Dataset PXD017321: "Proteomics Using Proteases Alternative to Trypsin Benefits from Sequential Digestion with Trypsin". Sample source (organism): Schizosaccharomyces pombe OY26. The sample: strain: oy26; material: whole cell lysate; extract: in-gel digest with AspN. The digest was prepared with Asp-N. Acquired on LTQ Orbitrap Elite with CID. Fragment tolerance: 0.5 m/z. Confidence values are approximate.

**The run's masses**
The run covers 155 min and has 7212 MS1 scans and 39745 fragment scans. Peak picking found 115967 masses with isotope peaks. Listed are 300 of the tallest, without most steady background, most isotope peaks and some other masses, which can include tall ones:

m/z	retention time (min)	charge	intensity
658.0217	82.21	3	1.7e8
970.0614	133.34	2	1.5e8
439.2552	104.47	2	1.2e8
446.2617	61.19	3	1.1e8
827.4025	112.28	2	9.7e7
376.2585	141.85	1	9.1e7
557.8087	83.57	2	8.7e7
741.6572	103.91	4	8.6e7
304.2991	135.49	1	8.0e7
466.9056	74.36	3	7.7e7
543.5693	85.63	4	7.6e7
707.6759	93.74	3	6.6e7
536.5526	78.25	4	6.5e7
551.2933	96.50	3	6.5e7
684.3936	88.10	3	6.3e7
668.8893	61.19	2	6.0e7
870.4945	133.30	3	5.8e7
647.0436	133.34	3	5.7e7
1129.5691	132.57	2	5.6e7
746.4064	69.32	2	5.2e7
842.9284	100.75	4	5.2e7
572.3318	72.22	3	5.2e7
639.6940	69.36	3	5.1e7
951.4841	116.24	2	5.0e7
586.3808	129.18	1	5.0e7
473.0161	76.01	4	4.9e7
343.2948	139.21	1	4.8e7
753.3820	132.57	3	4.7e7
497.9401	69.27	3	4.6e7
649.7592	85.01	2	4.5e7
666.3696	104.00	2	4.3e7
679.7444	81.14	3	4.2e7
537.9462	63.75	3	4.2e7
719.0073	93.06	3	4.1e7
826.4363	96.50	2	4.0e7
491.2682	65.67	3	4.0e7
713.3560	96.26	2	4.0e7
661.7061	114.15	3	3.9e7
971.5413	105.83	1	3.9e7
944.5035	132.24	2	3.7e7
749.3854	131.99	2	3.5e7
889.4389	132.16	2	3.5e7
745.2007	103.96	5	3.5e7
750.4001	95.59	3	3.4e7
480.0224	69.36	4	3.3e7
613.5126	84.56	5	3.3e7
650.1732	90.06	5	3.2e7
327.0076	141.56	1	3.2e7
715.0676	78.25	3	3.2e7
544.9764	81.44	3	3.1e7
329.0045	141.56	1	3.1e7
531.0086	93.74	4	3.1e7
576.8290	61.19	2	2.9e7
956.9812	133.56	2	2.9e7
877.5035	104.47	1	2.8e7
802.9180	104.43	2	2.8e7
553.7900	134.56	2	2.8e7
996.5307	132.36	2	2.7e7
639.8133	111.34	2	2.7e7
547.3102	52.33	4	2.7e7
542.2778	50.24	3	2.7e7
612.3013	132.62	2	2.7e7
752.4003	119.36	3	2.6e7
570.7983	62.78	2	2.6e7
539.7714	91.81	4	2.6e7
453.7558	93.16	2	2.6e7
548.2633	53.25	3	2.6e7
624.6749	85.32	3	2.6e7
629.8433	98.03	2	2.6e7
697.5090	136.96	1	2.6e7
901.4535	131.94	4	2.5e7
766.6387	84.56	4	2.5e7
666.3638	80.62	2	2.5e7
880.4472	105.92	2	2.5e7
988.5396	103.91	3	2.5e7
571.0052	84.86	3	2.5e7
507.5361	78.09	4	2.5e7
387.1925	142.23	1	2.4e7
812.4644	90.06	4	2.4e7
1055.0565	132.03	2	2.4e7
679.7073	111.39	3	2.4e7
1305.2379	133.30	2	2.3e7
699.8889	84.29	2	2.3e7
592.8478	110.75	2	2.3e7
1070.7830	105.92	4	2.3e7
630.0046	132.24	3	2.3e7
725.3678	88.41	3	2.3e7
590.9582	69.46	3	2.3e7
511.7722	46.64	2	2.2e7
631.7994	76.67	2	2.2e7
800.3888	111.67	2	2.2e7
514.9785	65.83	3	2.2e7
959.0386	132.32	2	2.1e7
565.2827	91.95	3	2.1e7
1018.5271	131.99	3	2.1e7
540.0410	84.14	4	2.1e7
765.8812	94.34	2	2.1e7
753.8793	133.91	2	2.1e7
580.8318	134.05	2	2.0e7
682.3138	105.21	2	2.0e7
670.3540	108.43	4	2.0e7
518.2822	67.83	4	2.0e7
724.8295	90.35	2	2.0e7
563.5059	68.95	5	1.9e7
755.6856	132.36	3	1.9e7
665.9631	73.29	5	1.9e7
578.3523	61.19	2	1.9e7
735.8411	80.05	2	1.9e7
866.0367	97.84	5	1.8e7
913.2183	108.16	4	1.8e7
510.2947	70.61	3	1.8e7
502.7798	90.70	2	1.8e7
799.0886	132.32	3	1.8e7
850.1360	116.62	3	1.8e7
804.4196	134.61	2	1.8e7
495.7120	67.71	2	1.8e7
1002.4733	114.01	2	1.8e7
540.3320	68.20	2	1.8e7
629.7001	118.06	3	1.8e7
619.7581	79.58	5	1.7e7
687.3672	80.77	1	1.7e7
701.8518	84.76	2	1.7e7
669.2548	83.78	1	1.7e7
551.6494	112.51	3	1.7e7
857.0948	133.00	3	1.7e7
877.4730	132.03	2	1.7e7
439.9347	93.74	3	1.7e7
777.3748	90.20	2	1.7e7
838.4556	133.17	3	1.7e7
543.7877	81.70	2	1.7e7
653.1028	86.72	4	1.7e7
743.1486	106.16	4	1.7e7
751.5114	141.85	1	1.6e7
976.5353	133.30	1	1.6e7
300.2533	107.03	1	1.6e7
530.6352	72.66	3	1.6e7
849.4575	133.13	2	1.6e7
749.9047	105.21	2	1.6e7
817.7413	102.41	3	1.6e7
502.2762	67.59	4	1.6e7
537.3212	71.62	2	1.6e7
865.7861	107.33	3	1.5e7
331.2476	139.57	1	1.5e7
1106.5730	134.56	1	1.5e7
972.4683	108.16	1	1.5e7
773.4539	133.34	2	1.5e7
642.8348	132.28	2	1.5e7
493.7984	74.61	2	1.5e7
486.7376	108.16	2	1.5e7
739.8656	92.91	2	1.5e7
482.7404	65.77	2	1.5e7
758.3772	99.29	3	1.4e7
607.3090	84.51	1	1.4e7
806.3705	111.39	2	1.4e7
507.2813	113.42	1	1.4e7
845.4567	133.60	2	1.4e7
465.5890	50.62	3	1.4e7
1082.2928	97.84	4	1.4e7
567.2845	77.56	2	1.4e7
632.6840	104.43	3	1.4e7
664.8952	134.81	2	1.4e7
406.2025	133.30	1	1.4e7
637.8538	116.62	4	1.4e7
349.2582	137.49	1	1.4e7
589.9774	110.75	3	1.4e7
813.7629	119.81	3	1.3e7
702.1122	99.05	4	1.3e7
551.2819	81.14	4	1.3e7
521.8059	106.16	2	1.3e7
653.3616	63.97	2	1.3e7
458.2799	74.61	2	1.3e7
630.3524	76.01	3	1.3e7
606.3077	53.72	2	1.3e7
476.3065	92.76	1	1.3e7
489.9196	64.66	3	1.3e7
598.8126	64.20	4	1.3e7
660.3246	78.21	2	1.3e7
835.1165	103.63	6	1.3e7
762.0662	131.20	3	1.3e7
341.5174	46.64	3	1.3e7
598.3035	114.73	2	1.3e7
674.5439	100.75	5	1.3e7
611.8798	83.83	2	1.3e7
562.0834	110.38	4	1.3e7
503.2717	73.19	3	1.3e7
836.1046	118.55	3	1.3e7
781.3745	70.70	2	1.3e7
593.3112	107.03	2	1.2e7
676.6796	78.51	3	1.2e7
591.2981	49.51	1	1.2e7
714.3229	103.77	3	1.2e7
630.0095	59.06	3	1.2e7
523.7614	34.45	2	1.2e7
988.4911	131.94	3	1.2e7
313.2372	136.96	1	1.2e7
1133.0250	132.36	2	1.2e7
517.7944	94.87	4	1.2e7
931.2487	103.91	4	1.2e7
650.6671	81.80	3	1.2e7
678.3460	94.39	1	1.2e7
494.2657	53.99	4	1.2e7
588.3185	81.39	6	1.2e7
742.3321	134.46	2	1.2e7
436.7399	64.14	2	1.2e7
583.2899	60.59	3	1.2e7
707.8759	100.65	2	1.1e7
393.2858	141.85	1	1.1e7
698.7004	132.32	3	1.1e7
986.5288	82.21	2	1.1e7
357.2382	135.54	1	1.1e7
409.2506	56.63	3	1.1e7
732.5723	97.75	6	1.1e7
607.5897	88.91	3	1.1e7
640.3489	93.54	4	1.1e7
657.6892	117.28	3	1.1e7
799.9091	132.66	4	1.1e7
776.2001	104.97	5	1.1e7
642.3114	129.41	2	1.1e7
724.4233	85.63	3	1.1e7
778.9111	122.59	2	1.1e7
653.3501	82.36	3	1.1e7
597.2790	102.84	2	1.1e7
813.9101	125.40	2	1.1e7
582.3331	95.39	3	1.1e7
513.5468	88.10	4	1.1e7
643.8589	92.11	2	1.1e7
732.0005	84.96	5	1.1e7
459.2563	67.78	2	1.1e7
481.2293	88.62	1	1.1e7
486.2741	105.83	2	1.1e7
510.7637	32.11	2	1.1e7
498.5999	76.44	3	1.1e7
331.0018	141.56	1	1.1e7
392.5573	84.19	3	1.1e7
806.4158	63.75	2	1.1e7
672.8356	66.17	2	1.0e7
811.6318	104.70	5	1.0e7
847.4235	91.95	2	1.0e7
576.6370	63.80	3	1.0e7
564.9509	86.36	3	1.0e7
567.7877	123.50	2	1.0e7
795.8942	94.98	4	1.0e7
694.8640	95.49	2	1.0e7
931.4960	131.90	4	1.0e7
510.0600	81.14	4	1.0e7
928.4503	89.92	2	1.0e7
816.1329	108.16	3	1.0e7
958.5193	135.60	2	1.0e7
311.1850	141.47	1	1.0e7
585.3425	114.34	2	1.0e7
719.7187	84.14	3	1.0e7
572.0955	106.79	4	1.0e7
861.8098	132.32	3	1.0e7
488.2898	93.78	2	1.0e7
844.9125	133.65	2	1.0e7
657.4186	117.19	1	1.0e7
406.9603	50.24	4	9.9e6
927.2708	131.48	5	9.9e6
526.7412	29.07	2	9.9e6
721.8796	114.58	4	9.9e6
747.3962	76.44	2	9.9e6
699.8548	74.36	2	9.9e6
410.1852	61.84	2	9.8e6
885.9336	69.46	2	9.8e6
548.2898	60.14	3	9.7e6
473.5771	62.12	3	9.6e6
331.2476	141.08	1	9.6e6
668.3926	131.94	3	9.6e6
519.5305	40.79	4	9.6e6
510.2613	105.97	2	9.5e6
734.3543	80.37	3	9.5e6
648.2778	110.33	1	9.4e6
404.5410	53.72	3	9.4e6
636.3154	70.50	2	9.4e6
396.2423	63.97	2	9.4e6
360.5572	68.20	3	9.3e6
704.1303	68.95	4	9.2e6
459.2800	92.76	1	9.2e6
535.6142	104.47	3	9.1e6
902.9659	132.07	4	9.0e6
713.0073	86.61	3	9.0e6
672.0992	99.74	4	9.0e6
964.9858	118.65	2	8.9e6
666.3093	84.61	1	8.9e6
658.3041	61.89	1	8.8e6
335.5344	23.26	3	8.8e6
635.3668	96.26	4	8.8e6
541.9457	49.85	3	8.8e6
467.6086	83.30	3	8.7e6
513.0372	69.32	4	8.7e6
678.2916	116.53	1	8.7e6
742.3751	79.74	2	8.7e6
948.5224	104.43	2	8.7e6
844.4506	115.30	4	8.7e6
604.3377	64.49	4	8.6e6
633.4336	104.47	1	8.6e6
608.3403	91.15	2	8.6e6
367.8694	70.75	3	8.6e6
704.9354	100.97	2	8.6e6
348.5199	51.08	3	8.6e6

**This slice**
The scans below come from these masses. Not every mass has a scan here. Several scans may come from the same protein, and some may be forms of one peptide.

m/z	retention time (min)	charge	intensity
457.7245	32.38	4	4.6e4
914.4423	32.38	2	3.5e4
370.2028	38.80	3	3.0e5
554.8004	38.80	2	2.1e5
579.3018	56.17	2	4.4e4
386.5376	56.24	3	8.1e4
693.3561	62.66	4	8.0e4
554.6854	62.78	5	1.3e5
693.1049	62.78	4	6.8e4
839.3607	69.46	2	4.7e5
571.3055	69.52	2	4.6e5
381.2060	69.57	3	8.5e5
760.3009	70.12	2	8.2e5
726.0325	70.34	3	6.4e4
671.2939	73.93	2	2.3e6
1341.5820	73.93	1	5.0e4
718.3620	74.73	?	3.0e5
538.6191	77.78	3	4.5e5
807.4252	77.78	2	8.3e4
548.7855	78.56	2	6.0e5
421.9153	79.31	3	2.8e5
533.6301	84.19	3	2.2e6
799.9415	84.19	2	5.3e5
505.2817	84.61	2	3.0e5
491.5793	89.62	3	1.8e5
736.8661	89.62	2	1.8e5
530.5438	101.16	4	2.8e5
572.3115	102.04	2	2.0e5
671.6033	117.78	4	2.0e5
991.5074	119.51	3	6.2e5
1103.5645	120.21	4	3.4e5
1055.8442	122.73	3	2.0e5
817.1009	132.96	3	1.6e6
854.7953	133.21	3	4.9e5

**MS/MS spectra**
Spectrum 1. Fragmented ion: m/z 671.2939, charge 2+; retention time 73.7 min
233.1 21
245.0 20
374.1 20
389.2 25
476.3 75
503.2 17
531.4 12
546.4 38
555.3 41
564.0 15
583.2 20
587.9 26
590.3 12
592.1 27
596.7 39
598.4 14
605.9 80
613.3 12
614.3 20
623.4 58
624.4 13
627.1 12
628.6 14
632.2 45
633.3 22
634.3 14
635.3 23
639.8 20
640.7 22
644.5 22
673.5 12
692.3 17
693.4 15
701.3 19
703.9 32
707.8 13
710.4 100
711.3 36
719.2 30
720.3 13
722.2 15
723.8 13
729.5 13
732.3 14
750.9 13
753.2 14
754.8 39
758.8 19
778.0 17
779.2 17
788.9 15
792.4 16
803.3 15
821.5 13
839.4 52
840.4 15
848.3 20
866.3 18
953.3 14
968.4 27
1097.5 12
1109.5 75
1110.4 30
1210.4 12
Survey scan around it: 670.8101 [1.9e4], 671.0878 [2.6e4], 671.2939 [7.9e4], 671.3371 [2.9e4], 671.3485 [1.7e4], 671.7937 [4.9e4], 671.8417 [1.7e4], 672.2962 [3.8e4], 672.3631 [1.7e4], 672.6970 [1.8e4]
What each peak is: 233.1 [y2], 245.0 [b2], 374.1 [b3], 389.2 [y3], 476.3 [y4], 503.2 [b4], 555.3 [b9 2+], 605.9 [b10 2+], 623.4 [y5], 624.4 [y5 isotope], 632.2 [b5], 633.3 [b5 isotope], 701.3 [b6-H2O], 710.4 [y6], 711.3 [y6 isotope], 719.2 [b6], 720.3 [b6 isotope], 821.5 [y7-H2O], 839.4 [y7], 840.4 [y7 isotope], 848.3 [b7-H2O], 866.3 [b7], 953.3 [b8], 968.4 [y8], 1097.5 [y9], 1109.5 [b9], 1110.4 [b9 isotope], 1210.4 [b10]
Suggested sequence: DEEEESFSRTL
Estimated probability: 99%
Alternatives: none
Source protein: Alanine--tRNA ligase (ala1, O13914)

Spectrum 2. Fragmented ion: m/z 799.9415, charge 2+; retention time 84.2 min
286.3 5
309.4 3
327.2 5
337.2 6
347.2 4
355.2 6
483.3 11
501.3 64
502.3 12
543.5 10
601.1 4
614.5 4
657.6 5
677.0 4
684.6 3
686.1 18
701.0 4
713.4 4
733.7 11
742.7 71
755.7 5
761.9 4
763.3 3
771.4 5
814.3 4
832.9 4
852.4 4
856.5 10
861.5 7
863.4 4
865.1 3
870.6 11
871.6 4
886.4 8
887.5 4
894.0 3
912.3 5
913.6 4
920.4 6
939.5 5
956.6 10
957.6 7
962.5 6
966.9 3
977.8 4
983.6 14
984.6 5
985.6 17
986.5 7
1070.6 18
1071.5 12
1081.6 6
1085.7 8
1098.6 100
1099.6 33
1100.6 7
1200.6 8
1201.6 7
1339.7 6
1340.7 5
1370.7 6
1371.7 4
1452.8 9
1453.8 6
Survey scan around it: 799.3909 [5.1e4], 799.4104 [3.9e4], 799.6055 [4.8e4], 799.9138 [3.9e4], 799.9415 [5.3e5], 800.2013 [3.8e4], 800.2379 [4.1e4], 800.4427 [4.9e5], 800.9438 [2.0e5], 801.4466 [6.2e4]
What each peak is: 286.3 [b3], 347.2 [y3], 483.3 [y5-H2O], 501.3 [y5], 502.3 [y5 isotope], 543.5 [y10 2+], 614.5 [y6], 686.1 [y13 2+], 713.4 [y7], 733.7 [y14-H2O 2+], 742.7 [y14 2+], 886.4 [b8], 887.5 [b8 isotope], 939.5 [y9-NH3], 956.6 [y9], 985.6 [b9], 986.5 [b9 isotope], 1070.6 [a10], 1081.6 [b10-NH3], 1085.7 [y10], 1098.6 [b10], 1099.6 [b10 isotope], 1200.6 [y11], 1201.6 [y11 isotope], 1339.7 [b13], 1340.7 [b13 isotope], 1370.7 [y13], 1371.7 [y13 isotope], 1452.8 [b14], 1453.8 [b14 isotope]
Suggested sequence: DIGIDESRVIPGSLK
Estimated probability: 99%
Alternatives: none
Source protein: Alanine--tRNA ligase (ala1, O13914)

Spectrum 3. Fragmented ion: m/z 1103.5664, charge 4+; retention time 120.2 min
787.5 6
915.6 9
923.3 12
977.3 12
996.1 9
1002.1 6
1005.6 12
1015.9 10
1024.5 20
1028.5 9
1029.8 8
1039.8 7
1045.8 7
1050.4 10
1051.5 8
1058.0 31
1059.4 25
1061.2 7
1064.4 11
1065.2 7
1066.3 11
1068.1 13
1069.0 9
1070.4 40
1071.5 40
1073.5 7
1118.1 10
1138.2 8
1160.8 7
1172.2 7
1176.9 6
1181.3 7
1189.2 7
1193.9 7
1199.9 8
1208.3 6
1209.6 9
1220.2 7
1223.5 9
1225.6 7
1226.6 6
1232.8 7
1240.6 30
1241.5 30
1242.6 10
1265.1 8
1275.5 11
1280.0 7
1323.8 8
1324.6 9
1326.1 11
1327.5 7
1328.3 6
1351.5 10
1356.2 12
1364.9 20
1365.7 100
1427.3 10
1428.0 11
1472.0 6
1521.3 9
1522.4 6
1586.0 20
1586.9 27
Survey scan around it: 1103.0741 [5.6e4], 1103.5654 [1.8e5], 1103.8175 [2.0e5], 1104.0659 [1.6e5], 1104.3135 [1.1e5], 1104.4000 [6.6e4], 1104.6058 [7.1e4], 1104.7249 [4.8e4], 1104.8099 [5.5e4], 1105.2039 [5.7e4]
What each peak is: 915.6 [y7], 1028.5 [y8], 1138.2 [b19 2+], 1240.6 [y10], 1323.8 [y23 2+], 1427.3 [b25-H2O 2+ or b37 3+], 1521.3 [b27 2+], 1586.0 [b28 2+]
Suggested sequence: DLLTNVYGLKKDQLYVTYFGGHEESGLEPDLEARQLWL with an M+1 precursor
Estimated probability: 90%
Alternatives: none
Source protein: Alanine--tRNA ligase (ala1, O13914)

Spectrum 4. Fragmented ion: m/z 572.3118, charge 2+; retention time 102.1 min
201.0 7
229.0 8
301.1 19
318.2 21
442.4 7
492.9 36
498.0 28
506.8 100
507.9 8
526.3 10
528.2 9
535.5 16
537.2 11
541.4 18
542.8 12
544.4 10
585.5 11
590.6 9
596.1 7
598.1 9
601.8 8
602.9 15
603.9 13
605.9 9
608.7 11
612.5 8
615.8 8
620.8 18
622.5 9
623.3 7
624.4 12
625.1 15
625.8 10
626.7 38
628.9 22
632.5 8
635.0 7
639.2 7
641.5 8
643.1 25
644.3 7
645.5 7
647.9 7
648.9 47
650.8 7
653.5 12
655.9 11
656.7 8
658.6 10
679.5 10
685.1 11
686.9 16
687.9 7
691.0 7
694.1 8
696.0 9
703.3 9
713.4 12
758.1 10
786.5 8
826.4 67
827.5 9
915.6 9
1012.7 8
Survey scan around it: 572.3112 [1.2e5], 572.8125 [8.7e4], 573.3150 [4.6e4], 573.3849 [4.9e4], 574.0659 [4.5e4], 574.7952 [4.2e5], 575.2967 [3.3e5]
What each peak is: 201.0 [a2], 229.0 [b2], 318.2 [y2], 506.8 [b8 2+], 585.5 [b5], 713.4 [b6], 786.5 [y6], 826.4 [b7], 827.5 [b7 isotope], 915.6 [y7], 1012.7 [b8]
Suggested sequence: DLEARQLWL
Estimated probability: 98%
Alternatives: none
Source protein: Alanine--tRNA ligase (ala1, O13914)

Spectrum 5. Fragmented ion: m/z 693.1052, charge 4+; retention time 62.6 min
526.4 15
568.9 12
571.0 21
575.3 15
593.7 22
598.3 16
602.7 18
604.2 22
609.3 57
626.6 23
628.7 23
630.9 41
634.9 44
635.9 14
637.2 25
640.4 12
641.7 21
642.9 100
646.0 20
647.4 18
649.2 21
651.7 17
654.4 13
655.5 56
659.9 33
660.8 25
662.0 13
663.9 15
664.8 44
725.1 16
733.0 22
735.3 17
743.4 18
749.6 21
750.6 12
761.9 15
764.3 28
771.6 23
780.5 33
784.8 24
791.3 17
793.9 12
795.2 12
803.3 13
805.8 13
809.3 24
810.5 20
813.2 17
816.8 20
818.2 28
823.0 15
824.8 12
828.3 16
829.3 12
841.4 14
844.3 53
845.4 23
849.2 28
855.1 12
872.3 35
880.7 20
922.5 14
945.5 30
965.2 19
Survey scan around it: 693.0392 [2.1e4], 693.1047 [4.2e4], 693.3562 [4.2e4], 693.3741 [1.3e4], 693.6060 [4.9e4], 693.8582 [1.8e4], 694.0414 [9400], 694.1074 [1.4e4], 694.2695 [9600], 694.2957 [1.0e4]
What each peak is: 609.3 [b16 3+], 642.9 [b10 2+ or b17 3+], 743.4 [y15 2+], 780.5 [b21 3+], 784.8 [b14 2+], 844.3 [y8], 845.4 [y8 isotope], 945.5 [y9]
Suggested sequence: DRGEKMFEQYAAAAKKTPSKTLQGN
Estimated probability: 99%
Alternatives: none
Source protein: Alanine--tRNA ligase (ala1, O13914)

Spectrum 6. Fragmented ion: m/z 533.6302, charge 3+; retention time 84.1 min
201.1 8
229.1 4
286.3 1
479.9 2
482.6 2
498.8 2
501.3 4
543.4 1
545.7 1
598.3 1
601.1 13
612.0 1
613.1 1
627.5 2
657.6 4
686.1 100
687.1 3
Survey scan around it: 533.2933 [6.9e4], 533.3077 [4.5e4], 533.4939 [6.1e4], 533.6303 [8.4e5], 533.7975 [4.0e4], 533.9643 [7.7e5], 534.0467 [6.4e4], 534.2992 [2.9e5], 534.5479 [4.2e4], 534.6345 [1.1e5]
What each peak is: 201.1 [a2], 229.1 [b2], 501.3 [y5], 601.1 [y11 2+], 657.6 [y12 2+], 686.1 [y13 2+]
Suggested sequence: DIGIDESRVIPGSLK
Estimated probability: 90%
Alternatives: none
Source protein: Alanine--tRNA ligase (ala1, O13914)

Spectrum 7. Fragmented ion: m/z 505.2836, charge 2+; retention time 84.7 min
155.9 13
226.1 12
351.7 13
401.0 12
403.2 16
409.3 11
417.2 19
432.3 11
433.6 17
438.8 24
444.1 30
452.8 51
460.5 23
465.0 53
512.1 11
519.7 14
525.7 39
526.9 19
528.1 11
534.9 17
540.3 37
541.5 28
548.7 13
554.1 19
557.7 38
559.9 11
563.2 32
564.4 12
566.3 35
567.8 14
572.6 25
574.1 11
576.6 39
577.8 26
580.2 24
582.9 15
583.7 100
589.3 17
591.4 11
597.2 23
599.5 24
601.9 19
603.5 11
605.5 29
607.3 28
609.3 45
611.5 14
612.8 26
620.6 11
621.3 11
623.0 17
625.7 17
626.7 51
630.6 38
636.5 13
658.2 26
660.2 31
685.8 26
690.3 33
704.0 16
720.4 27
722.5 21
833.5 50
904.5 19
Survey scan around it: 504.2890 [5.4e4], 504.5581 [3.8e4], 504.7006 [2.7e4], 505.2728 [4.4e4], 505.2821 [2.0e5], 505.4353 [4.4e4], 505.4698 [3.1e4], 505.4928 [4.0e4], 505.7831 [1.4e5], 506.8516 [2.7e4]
What each peak is: 226.1 [b2-H2O], 403.2 [y4], 444.1 [b4], 452.8 [b8 2+], 566.3 [y5], 589.3 [b5-H2O], 607.3 [b5], 720.4 [b6], 833.5 [b7], 904.5 [b8]
Suggested sequence: DKSIYLLAS
Estimated probability: 90%
Alternatives: none
Source protein: Alanine--tRNA ligase (ala1, O13914)

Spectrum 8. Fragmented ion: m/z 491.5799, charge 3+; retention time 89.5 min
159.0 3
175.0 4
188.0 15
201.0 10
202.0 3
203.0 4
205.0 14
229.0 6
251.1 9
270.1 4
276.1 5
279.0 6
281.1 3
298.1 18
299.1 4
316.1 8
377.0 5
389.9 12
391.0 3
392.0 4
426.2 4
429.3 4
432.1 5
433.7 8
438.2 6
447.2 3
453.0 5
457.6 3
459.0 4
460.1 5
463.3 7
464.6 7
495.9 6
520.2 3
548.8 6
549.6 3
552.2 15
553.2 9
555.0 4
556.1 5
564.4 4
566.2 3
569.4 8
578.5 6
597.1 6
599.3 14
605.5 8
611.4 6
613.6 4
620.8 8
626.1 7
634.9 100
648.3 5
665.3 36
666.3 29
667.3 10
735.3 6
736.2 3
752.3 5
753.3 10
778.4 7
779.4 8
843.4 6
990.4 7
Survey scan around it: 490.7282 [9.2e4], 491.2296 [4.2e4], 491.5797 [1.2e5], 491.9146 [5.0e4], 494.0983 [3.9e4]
What each peak is: 159.0 [Imm-W], 205.0 [y1], 251.1 [a2], 276.1 [y2], 279.0 [b2], 426.2 [b3], 599.3 [b10 2+], 634.9 [b11 2+], 665.3 [b5-NH3]
Suggested sequence: DYFKKEAIAMAW
Estimated probability: 90%
Alternatives: none
Source protein: Alanine--tRNA ligase (ala1, O13914)

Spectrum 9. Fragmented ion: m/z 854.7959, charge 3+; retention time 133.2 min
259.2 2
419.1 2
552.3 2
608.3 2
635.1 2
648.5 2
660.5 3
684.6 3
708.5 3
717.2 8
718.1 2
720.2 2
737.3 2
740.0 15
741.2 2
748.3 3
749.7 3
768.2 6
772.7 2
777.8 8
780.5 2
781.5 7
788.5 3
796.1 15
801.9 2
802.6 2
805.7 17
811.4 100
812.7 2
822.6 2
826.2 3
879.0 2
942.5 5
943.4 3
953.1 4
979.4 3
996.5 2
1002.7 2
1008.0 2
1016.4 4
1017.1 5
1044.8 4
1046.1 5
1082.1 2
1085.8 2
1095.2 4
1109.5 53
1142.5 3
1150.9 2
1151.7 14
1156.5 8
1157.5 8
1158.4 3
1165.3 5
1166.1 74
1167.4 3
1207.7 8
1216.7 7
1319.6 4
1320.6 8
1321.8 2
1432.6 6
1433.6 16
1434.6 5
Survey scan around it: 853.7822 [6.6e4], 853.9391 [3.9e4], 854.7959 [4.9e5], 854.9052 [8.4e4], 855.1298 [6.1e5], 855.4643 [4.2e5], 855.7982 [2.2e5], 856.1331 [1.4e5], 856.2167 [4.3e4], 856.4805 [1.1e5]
What each peak is: 684.6 [b13 2+], 740.0 [b20 3+], 788.5 [y7-H2O], 805.7 [b15 2+], 811.4 [b22 3+], 879.0 [b16 2+], 1016.4 [b18 2+], 1109.5 [b20 2+], 1157.5 [b21-NH3 2+]
Suggested sequence: DKPLSIDVAVEEAIEFFQGKLTI
Estimated probability: 99%
Alternatives: none
Source protein: Alanine--tRNA ligase (ala1, O13914)

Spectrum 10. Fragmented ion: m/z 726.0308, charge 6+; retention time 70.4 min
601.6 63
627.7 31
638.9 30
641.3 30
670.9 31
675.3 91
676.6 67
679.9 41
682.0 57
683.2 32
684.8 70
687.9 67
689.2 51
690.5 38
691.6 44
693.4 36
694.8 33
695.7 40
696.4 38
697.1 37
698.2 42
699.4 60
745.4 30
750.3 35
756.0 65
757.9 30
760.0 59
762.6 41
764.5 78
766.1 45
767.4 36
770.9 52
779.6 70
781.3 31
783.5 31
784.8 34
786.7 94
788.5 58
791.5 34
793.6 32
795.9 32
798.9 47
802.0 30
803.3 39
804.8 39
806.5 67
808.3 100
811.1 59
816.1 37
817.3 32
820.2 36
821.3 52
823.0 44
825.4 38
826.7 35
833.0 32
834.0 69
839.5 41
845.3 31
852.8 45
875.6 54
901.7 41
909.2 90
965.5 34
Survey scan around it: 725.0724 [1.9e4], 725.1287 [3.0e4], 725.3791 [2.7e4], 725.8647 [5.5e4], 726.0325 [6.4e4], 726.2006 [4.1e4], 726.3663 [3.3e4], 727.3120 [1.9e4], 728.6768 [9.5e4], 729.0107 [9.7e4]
What each peak is: 675.3 [y8], 767.4 [b7], 788.5 [y9], 875.6 [y10]
Suggested sequence: DDTKVAHAC(+57.02)LVSPEAMKKLTPQEWSQKVC(+57.02)HSIGGRSGGKG with an M+1 precursor
Estimated probability: 70%
Alternatives: DDTKVAHAC(+57.02)LVSPEAMKKLTPQEWSQ(+0.98)KVC(+57.02)HSIGGRSGGKG 5%; DDTKVAHAC(+57.02)LVSPEAMKKLTPQ(+0.98)EWSQKVC(+57.02)HSIGGRSGGKG 5%; something unlisted 20%
Source protein: Alanine--tRNA ligase (ala1, O13914), if the peptide is right

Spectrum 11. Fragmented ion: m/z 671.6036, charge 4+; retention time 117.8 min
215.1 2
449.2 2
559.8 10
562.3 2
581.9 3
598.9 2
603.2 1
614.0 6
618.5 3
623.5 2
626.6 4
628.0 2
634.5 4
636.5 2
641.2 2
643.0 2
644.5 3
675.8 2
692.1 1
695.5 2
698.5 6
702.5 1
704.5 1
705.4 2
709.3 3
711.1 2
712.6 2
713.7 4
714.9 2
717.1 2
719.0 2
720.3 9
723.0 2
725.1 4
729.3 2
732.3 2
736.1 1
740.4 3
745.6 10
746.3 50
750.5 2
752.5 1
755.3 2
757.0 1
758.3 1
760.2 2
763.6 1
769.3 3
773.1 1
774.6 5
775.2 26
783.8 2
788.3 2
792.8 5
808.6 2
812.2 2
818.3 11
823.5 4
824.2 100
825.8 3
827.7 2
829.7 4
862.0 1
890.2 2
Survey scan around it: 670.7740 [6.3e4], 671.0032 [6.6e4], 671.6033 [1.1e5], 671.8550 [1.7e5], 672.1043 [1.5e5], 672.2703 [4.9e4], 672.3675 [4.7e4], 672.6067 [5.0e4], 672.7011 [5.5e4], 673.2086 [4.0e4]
What each peak is: 449.2 [b4], 559.8 [b10 2+], 775.2 [y21 3+ or y14-NH3 2+], 824.2 [y22 3+]
Suggested sequence: DVFSPIFAKIQELTNARPYTGKMG
Estimated probability: 90%
Alternatives: none
Source protein: Alanine--tRNA ligase (ala1, O13914)

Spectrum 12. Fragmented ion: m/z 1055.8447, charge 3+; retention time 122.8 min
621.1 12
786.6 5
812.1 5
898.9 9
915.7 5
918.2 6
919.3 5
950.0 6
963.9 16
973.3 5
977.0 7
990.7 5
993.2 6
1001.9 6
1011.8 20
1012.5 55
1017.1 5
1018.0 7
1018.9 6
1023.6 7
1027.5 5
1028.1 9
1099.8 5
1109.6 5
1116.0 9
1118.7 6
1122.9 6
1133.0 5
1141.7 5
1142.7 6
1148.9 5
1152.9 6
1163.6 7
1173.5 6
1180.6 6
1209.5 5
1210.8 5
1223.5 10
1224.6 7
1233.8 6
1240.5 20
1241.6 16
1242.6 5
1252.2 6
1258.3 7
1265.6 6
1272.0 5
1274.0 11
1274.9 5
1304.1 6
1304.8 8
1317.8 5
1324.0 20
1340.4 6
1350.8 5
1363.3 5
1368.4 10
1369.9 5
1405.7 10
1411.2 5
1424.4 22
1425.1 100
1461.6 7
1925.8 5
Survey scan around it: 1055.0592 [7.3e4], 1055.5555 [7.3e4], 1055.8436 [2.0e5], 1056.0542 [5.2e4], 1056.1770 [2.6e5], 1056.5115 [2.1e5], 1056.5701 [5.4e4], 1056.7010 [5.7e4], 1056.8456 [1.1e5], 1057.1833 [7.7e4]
What each peak is: 621.1 [y10 2+], 786.6 [y6], 898.9 [b16 2+], 915.7 [y7], 1223.5 [y21 2+ or y10-NH3], 1240.5 [y10], 1241.6 [y10 isotope], 1274.0 [y22 2+], 1304.1 [b23 2+], 1324.0 [y23 2+], 1368.4 [b24 2+], 1369.9 [y11], 1425.1 [b25 2+], 1925.8 [b17]
Suggested sequence: DQLYVTYFGGHEESGLEPDLEARQLWL
Estimated probability: 99%
Alternatives: none
Source protein: Alanine--tRNA ligase (ala1, O13914)

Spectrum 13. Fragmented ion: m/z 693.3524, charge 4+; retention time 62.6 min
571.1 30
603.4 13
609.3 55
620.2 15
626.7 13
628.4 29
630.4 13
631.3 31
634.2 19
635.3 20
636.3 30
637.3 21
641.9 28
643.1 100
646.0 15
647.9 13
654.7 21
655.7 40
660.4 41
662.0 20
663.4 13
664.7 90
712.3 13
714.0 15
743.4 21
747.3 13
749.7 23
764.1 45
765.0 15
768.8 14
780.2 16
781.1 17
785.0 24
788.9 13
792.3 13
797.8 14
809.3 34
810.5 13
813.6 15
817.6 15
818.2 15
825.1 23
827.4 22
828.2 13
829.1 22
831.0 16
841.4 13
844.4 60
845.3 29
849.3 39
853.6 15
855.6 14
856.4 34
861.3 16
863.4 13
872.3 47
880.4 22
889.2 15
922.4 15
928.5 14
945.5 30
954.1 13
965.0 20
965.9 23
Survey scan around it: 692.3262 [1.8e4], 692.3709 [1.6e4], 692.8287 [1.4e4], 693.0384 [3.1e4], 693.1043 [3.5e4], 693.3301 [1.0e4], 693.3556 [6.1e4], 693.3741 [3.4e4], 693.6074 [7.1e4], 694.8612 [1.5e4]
Compared with scan 5, the neutral mass is about 0.99 Da heavier. Shared peaks include scan 5's y8, y9 and y15 2+.
What each peak is: 643.1 [b17 3+ or b10 2+], 660.4 [y6], 743.4 [y15 2+], 747.3 [y7], 825.1 [y16 2+], 844.4 [y8], 845.3 [y8 isotope], 849.3 [b15 2+], 945.5 [y9], 954.1 [y18 2+]
Suggested sequence: DRGEKMFEQ(+0.98)YAAAAKKTPSKTLQGN
Estimated probability: 60%
Alternatives: DR(+0.98)GEKMFEQYAAAAKKTPSKTLQGN 20%; DRGEKMFEQYAAAAKKTPSKTLQGN with an M+1 precursor 5%; something unlisted 15%
Source protein: Alanine--tRNA ligase (ala1, O13914)

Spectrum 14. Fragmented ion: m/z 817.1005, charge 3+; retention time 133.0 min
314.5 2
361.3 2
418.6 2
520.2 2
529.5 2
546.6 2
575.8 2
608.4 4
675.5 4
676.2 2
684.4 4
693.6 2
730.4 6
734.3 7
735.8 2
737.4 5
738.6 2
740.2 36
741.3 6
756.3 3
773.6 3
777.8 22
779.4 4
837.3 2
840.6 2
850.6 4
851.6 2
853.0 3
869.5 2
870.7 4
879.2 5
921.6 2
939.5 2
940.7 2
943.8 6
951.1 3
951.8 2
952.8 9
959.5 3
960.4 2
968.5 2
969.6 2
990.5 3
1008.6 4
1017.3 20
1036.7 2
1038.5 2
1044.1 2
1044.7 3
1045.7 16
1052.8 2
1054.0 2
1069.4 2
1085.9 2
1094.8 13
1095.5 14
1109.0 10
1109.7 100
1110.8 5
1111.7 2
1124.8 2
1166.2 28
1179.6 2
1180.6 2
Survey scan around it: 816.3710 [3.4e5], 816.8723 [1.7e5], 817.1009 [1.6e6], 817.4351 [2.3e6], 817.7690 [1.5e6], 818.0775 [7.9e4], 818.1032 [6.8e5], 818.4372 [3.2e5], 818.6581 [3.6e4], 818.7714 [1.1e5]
What each peak is: 361.3 [y3], 684.4 [b13 2+], 777.8 [b21 3+], 879.2 [b16 2+], 921.6 [b9-H2O], 952.8 [b17 2+], 1094.8 [y20-H2O 2+], 1109.0 [b20 2+]
Suggested sequence: DKPLSIDVAVEEAIEFFQGKLT
Estimated probability: 90%
Alternatives: none
Source protein: Alanine--tRNA ligase (ala1, O13914)

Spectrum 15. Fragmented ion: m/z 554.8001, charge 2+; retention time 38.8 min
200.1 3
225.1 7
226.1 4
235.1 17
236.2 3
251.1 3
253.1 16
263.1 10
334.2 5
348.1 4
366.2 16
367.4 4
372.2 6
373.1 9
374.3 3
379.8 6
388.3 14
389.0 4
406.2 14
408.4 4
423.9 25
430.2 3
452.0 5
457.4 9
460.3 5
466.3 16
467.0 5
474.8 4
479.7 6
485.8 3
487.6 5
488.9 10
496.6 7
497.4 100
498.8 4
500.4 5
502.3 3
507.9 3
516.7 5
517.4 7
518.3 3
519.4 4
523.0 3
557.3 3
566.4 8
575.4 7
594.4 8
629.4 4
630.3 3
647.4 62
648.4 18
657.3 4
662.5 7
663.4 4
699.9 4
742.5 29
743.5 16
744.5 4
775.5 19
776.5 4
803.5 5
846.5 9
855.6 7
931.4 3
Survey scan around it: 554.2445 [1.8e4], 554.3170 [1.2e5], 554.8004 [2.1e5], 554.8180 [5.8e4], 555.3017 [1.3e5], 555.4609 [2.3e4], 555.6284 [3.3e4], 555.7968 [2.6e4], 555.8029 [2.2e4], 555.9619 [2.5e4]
What each peak is: 235.1 [a2], 263.1 [b2], 334.2 [b3], 388.3 [y6 2+ or y3-H2O], 406.2 [y3], 423.9 [y7 2+], 497.4 [y8 2+], 517.4 [y4-NH3], 557.3 [b5-H2O], 575.4 [b5], 629.4 [y5-H2O], 647.4 [y5], 648.4 [y5 isotope], 775.5 [y6], 776.5 [y6 isotope], 846.5 [y7]
Suggested sequence: DFAKLKRAC(+57.02)
Estimated probability: 99%
Alternatives: none
Source protein: Alanine--tRNA ligase (ala1, O13914)

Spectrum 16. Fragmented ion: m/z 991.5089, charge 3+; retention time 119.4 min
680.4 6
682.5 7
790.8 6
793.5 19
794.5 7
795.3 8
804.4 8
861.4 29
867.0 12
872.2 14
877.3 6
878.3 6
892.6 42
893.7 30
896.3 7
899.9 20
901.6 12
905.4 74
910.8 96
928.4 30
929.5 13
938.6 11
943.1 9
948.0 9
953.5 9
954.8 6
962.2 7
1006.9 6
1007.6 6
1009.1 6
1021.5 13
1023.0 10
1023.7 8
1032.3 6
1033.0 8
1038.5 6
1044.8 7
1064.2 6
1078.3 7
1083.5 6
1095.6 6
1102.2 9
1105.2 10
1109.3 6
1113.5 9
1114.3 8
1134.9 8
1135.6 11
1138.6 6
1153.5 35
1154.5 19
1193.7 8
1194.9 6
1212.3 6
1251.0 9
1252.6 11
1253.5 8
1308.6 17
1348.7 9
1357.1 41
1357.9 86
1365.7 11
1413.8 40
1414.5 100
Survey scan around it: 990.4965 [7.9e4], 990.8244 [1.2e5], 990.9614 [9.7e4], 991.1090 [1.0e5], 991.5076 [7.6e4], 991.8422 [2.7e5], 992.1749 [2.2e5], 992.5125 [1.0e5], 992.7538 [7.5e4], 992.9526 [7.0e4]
What each peak is: 804.4 [b14 2+], 861.4 [b15 2+], 872.2 [b22 3+], 901.6 [b16-H2O 2+], 905.4 [b23 3+], 910.8 [b16 2+], 928.4 [b8], 929.5 [b8 isotope], 943.1 [b24 3+], 953.5 [y24 3+], 1023.0 [y17 2+ or b18-H2O 2+], 1032.3 [b18 2+], 1113.5 [b19 2+], 1135.6 [y9-H2O], 1138.6 [b10], 1153.5 [y9], 1154.5 [y9 isotope], 1193.7 [b20 2+], 1251.0 [b21 2+], 1252.6 [y10], 1357.1 [b23 2+], 1365.7 [y11], 1413.8 [b24 2+]
Suggested sequence: DFSYKSSIPIDKLLLVENYC(+57.02)NNVIQ
Estimated probability: 99%
Alternatives: none
Source protein: Alanine--tRNA ligase (ala1, O13914)

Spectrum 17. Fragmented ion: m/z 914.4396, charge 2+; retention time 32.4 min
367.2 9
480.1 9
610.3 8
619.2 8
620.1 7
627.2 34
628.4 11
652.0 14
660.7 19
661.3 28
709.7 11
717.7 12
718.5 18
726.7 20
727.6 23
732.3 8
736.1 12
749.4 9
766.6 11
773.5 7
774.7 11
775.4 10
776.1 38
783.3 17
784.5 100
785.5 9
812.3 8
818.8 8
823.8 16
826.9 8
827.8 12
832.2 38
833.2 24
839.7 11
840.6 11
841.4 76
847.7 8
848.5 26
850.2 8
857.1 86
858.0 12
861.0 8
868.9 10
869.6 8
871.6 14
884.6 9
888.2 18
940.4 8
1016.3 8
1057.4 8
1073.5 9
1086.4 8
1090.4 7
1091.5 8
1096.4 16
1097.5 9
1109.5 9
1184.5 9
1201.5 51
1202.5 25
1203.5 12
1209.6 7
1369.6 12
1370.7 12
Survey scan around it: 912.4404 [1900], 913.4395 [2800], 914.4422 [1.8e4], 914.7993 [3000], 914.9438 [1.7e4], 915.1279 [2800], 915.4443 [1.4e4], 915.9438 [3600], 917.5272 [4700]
What each peak is: 619.2 [b5], 627.2 [y5], 732.3 [b6], 749.4 [y13 2+], 784.5 [b14 2+], 812.3 [y7], 841.4 [b15 2+], 847.7 [y15-H2O 2+], 857.1 [y15 2+], 869.6 [y8], 888.2 [b7], 940.4 [y9], 1016.3 [b9], 1073.5 [b10], 1096.4 [y10], 1097.5 [y10 isotope], 1184.5 [b11-NH3], 1201.5 [b11], 1202.5 [b11 isotope], 1209.6 [y11], 1369.6 [y12], 1370.7 [y12 isotope]
Suggested sequence: DSQKC(+57.02)IRAGGKHNDLE
Estimated probability: 99%
Alternatives: none
Source protein: Alanine--tRNA ligase (ala1, O13914)

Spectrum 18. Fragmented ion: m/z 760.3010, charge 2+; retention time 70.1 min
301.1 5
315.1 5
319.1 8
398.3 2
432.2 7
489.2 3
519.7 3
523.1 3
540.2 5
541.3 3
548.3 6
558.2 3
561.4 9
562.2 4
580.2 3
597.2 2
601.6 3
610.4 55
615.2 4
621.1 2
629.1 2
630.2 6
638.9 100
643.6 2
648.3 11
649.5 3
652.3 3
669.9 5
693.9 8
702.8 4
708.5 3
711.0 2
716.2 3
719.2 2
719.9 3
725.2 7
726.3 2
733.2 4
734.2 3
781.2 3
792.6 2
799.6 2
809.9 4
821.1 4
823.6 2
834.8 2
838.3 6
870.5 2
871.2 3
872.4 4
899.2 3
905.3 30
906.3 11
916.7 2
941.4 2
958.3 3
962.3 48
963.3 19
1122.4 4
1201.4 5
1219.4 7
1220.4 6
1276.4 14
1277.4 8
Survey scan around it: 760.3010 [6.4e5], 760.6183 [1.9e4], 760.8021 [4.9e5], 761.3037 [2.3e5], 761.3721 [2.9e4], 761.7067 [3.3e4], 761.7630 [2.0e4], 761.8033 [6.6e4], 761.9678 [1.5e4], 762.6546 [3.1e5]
What each peak is: 319.1 [y2], 432.2 [y3], 540.2 [b5-H2O], 558.2 [b5], 561.4 [y4], 562.2 [y4 isotope], 597.2 [b6-H2O], 610.4 [y10 2+], 615.2 [b6], 630.2 [y5-H2O], 638.9 [y11 2+], 648.3 [y5], 872.4 [b8], 905.3 [y7], 906.3 [y7 isotope], 941.4 [b9-H2O], 962.3 [y8], 963.3 [y8 isotope], 1122.4 [y9], 1219.4 [y10], 1220.4 [y10 isotope], 1276.4 [y11], 1277.4 [y11 isotope]
Suggested sequence: DQGPC(+57.02)GPC(+57.02)SEIHY
Estimated probability: 99%
Alternatives: none
Source protein: Alanine--tRNA ligase (ala1, O13914)

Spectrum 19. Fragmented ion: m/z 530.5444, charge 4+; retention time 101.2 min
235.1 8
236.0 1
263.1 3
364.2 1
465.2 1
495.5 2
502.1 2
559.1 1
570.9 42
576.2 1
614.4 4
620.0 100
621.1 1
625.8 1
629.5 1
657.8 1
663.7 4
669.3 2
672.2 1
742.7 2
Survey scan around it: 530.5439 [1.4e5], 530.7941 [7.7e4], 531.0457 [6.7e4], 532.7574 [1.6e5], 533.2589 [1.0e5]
What each peak is: 235.1 [a2], 263.1 [b2], 570.9 [y14 3+], 620.0 [y15 3+], 663.7 [b16 3+]
Suggested sequence: DFFPELKRKVDDVRELL
Estimated probability: 90%
Alternatives: none
Source protein: Alanine--tRNA ligase (ala1, O13914)

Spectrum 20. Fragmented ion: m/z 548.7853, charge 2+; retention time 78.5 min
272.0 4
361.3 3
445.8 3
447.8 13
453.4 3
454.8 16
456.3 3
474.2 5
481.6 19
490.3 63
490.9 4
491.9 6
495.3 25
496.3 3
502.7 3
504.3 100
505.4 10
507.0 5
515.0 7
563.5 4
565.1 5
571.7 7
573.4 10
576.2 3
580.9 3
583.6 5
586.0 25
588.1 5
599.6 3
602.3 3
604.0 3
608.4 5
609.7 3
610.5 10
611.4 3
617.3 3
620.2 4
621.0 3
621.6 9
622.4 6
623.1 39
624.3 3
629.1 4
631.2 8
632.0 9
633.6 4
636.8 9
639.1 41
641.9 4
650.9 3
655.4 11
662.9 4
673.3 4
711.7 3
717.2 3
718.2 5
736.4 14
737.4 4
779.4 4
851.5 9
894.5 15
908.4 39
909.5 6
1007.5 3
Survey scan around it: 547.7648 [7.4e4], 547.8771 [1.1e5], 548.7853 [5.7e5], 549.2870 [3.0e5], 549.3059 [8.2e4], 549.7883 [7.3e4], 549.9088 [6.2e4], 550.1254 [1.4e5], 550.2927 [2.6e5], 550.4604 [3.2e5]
What each peak is: 454.8 [b9 2+], 456.3 [y5-H2O], 474.2 [y5], 504.3 [b10 2+], 573.4 [y6], 736.4 [b7], 737.4 [b7 isotope], 851.5 [b8], 908.4 [b9], 909.5 [b9 isotope], 1007.5 [b10]
Suggested sequence: DTGHIVIDGVA
Estimated probability: 99%
Alternatives: none
Source protein: Alanine--tRNA ligase (ala1, O13914)

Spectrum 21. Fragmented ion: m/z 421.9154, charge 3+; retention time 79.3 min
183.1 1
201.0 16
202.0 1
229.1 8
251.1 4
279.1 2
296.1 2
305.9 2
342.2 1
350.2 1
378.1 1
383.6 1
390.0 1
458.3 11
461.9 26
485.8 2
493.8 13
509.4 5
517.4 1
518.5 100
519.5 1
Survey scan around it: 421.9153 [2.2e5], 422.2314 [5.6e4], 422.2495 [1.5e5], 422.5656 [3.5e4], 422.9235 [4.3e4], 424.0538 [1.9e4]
What each peak is: 201.0 [a2], 229.1 [b2], 279.1 [b5 2+], 461.9 [y8 2+], 509.4 [y9-H2O 2+], 518.5 [y9 2+]
Suggested sequence: DLLTNVYGLKK
Estimated probability: 60%
Alternatives: something unlisted 40%
Source protein: Alanine--tRNA ligase (ala1, O13914), if the peptide is right

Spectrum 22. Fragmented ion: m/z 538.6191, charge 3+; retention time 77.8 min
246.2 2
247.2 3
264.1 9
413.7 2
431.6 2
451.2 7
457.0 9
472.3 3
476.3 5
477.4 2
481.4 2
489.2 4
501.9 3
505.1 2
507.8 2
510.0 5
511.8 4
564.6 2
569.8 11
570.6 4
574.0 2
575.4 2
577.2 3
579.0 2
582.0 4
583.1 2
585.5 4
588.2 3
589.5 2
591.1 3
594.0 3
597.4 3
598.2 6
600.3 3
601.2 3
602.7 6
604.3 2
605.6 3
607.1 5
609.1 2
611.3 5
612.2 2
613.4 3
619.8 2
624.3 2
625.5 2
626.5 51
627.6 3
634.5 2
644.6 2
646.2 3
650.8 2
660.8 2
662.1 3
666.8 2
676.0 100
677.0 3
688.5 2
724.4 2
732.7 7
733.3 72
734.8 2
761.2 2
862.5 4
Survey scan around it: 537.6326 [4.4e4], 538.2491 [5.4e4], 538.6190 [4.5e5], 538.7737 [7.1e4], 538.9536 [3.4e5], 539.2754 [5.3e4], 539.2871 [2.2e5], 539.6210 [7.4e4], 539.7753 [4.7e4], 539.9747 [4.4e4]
What each peak is: 264.1 [y2], 457.0 [b8 2+], 476.3 [y4], 477.4 [y4 isotope], 569.8 [b10 2+], 626.5 [b11 2+], 676.0 [b12 2+], 733.3 [b13 2+]
Suggested sequence: DRIGNRTVPELVNM
Estimated probability: 90%
Alternatives: none
Source protein: Alanine--tRNA ligase (ala1, O13914)

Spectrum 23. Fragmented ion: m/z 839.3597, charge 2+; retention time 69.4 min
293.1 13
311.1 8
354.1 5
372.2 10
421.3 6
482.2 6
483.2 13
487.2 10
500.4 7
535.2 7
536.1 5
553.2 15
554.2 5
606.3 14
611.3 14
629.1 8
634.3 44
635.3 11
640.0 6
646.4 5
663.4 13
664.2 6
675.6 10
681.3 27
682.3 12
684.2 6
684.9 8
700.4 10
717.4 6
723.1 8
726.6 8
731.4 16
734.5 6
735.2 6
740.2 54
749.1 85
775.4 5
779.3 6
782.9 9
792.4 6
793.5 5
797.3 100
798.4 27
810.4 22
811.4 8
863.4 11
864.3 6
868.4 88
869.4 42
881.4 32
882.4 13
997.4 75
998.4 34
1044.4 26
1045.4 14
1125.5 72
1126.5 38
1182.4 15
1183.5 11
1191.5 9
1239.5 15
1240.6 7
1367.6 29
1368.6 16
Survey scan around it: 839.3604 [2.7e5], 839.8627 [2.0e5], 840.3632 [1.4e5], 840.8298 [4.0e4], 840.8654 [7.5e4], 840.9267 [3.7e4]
What each peak is: 293.1 [y2-H2O], 311.1 [y2], 487.2 [b4], 535.2 [y5-H2O], 553.2 [y5], 554.2 [y5 isotope], 606.3 [a5], 634.3 [b5], 635.3 [b5 isotope], 681.3 [y6], 682.3 [y6 isotope], 749.1 [b13 2+], 779.3 [b6-H2O], 792.4 [y7-H2O], 797.3 [b6], 798.4 [b6 isotope], 810.4 [y7], 811.4 [y7 isotope], 868.4 [b7], 869.4 [b7 isotope], 881.4 [y8], 882.4 [y8 isotope], 997.4 [b8], 998.4 [b8 isotope], 1044.4 [y9], 1045.4 [y9 isotope], 1125.5 [b9], 1126.5 [b9 isotope], 1182.4 [b10], 1183.5 [b10 isotope], 1191.5 [y10], 1239.5 [b11], 1240.6 [b11 isotope], 1367.6 [b12], 1368.6 [b12 isotope]
Suggested sequence: DRTNFYAEQGGQEY
Estimated probability: 99%
Alternatives: none
Source protein: Alanine--tRNA ligase (ala1, O13914)

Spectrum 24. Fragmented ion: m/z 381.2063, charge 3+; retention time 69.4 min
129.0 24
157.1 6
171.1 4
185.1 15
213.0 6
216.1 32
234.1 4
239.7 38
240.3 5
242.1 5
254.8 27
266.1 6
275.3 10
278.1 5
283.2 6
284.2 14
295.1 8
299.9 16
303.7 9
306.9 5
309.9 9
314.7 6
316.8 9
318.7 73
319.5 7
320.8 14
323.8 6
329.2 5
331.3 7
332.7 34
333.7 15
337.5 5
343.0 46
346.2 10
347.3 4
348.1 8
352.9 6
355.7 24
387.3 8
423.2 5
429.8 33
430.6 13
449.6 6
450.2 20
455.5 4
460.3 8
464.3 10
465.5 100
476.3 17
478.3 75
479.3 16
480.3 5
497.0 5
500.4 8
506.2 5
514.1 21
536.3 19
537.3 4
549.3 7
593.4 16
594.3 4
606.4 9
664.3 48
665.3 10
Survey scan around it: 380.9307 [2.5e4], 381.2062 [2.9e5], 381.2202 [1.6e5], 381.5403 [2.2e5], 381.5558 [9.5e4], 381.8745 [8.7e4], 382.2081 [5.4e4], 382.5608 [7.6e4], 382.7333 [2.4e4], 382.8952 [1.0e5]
What each peak is: 239.7 [y4 2+], 275.3 [y5 2+], 278.1 [y2], 303.7 [y6 2+], 332.7 [b7 2+], 343.0 [y10 3+], 423.2 [b4], 460.3 [y4-H2O], 464.3 [y9 2+], 478.3 [y4], 479.3 [y4 isotope], 497.0 [b10 2+], 514.1 [y10 2+], 536.3 [b5], 537.3 [b5 isotope], 549.3 [y5], 593.4 [b6], 594.3 [b6 isotope], 606.4 [y6], 664.3 [b7], 665.3 [b7 isotope]
Suggested sequence: DVHALGALSKM
Estimated probability: 99%
Alternatives: none
Source protein: Alanine--tRNA ligase (ala1, O13914)

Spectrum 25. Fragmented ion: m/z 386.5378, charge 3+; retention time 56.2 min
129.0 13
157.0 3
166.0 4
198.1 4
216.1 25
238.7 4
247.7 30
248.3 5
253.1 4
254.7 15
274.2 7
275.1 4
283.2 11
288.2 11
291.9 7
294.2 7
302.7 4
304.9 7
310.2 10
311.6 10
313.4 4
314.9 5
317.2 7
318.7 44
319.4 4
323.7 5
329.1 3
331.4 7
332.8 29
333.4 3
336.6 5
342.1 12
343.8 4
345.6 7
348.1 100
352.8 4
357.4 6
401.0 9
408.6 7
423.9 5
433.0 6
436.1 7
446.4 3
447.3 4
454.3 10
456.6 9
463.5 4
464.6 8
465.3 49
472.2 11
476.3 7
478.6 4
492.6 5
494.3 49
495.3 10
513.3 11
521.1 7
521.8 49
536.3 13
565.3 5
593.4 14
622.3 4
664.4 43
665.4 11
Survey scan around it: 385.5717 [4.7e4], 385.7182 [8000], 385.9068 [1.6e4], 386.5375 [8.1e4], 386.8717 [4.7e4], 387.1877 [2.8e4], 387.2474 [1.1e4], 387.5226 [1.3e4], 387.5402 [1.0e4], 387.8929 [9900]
Compared with scan 24, this peptide measures about 15.99 Da heavier. The peaks in common include that scan's b5, b6, b7 and b7 2+. Moved by the same mass, divided by the ion's charge: that scan's y2 to 294.2, y4 to 494.3, y4 2+ to 247.7, y5 to 565.3, y5 2+ to 283.2.
What each peak is: 166.0 [y1], 247.7 [y4 2+], 283.2 [y5 2+], 288.2 [b6-H2O 2+], 294.2 [y2], 311.6 [y6 2+], 332.8 [b7 2+], 472.2 [y9 2+], 476.3 [y4-H2O], 494.3 [y4], 495.3 [y4 isotope], 521.8 [y10 2+], 536.3 [b5], 565.3 [y5], 593.4 [b6], 622.3 [y6], 664.4 [b7], 665.4 [b7 isotope]
Suggested sequence: DVHALGALSKM(+15.99)
Estimated probability: 99%
Alternatives: none
Source protein: Alanine--tRNA ligase (ala1, O13914)

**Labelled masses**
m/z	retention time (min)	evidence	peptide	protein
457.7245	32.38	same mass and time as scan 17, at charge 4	DSQKC(+57.02)IRAGGKHNDLE	ala1
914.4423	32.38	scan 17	DSQKC(+57.02)IRAGGKHNDLE	ala1
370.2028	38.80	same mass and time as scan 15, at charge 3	DFAKLKRAC(+57.02)	ala1
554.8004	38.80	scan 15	DFAKLKRAC(+57.02)	ala1
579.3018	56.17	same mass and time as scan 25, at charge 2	DVHALGALSKM(+15.99)	ala1
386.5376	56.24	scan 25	DVHALGALSKM(+15.99)	ala1
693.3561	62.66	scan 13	DRGEKMFEQ(+0.98)YAAAAKKTPSKTLQGN (modification uncertain)	ala1
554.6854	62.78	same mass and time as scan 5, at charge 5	DRGEKMFEQYAAAAKKTPSKTLQGN	ala1
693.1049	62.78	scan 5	DRGEKMFEQYAAAAKKTPSKTLQGN	ala1
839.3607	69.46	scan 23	DRTNFYAEQGGQEY	ala1
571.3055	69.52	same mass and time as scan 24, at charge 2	DVHALGALSKM	ala1
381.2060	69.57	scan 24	DVHALGALSKM	ala1
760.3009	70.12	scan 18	DQGPC(+57.02)GPC(+57.02)SEIHY	ala1
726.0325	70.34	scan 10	DDTKVAHAC(+57.02)LVSPEAMKKLTPQEWSQKVC(+57.02)HSIGGRSGGKG with an M+1 precursor (uncertain)	ala1, if the peptide is right
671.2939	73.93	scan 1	DEEEESFSRTL	ala1
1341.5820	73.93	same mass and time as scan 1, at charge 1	DEEEESFSRTL	ala1
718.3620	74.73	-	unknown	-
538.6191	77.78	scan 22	DRIGNRTVPELVNM	ala1
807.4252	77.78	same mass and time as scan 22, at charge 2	DRIGNRTVPELVNM	ala1
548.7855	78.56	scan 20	DTGHIVIDGVA	ala1
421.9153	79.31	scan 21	DLLTNVYGLKK (uncertain)	ala1, if the peptide is right
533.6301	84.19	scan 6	DIGIDESRVIPGSLK	ala1
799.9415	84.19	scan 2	DIGIDESRVIPGSLK	ala1
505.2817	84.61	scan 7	DKSIYLLAS	ala1
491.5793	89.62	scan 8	DYFKKEAIAMAW	ala1
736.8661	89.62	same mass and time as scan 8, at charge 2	DYFKKEAIAMAW	ala1
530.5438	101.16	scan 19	DFFPELKRKVDDVRELL	ala1
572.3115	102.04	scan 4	DLEARQLWL	ala1
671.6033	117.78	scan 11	DVFSPIFAKIQELTNARPYTGKMG	ala1
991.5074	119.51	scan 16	DFSYKSSIPIDKLLLVENYC(+57.02)NNVIQ	ala1
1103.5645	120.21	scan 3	DLLTNVYGLKKDQLYVTYFGGHEESGLEPDLEARQLWL with an M+1 precursor	ala1
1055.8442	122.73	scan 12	DQLYVTYFGGHEESGLEPDLEARQLWL	ala1
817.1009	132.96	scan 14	DKPLSIDVAVEEAIEFFQGKLT	ala1
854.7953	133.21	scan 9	DKPLSIDVAVEEAIEFFQGKLTI	ala1

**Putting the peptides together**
- Scans 1, 2, 3, 4, 5, 6, 7, 8, 9, 11, 12, 13, 14, 15, 16, 17, 18, 19, 20, 22, 23, 24 and 25: 20 peptides of Alanine--tRNA ligase (ala1, O13914). These scans cover residues 67-91, 113-177, 185-211, 266-289, 365-417, 477-487, 535-559, 639-663, 881-889 and 937-959 of its 959 residues. Scans 10 and 21 may belong here too.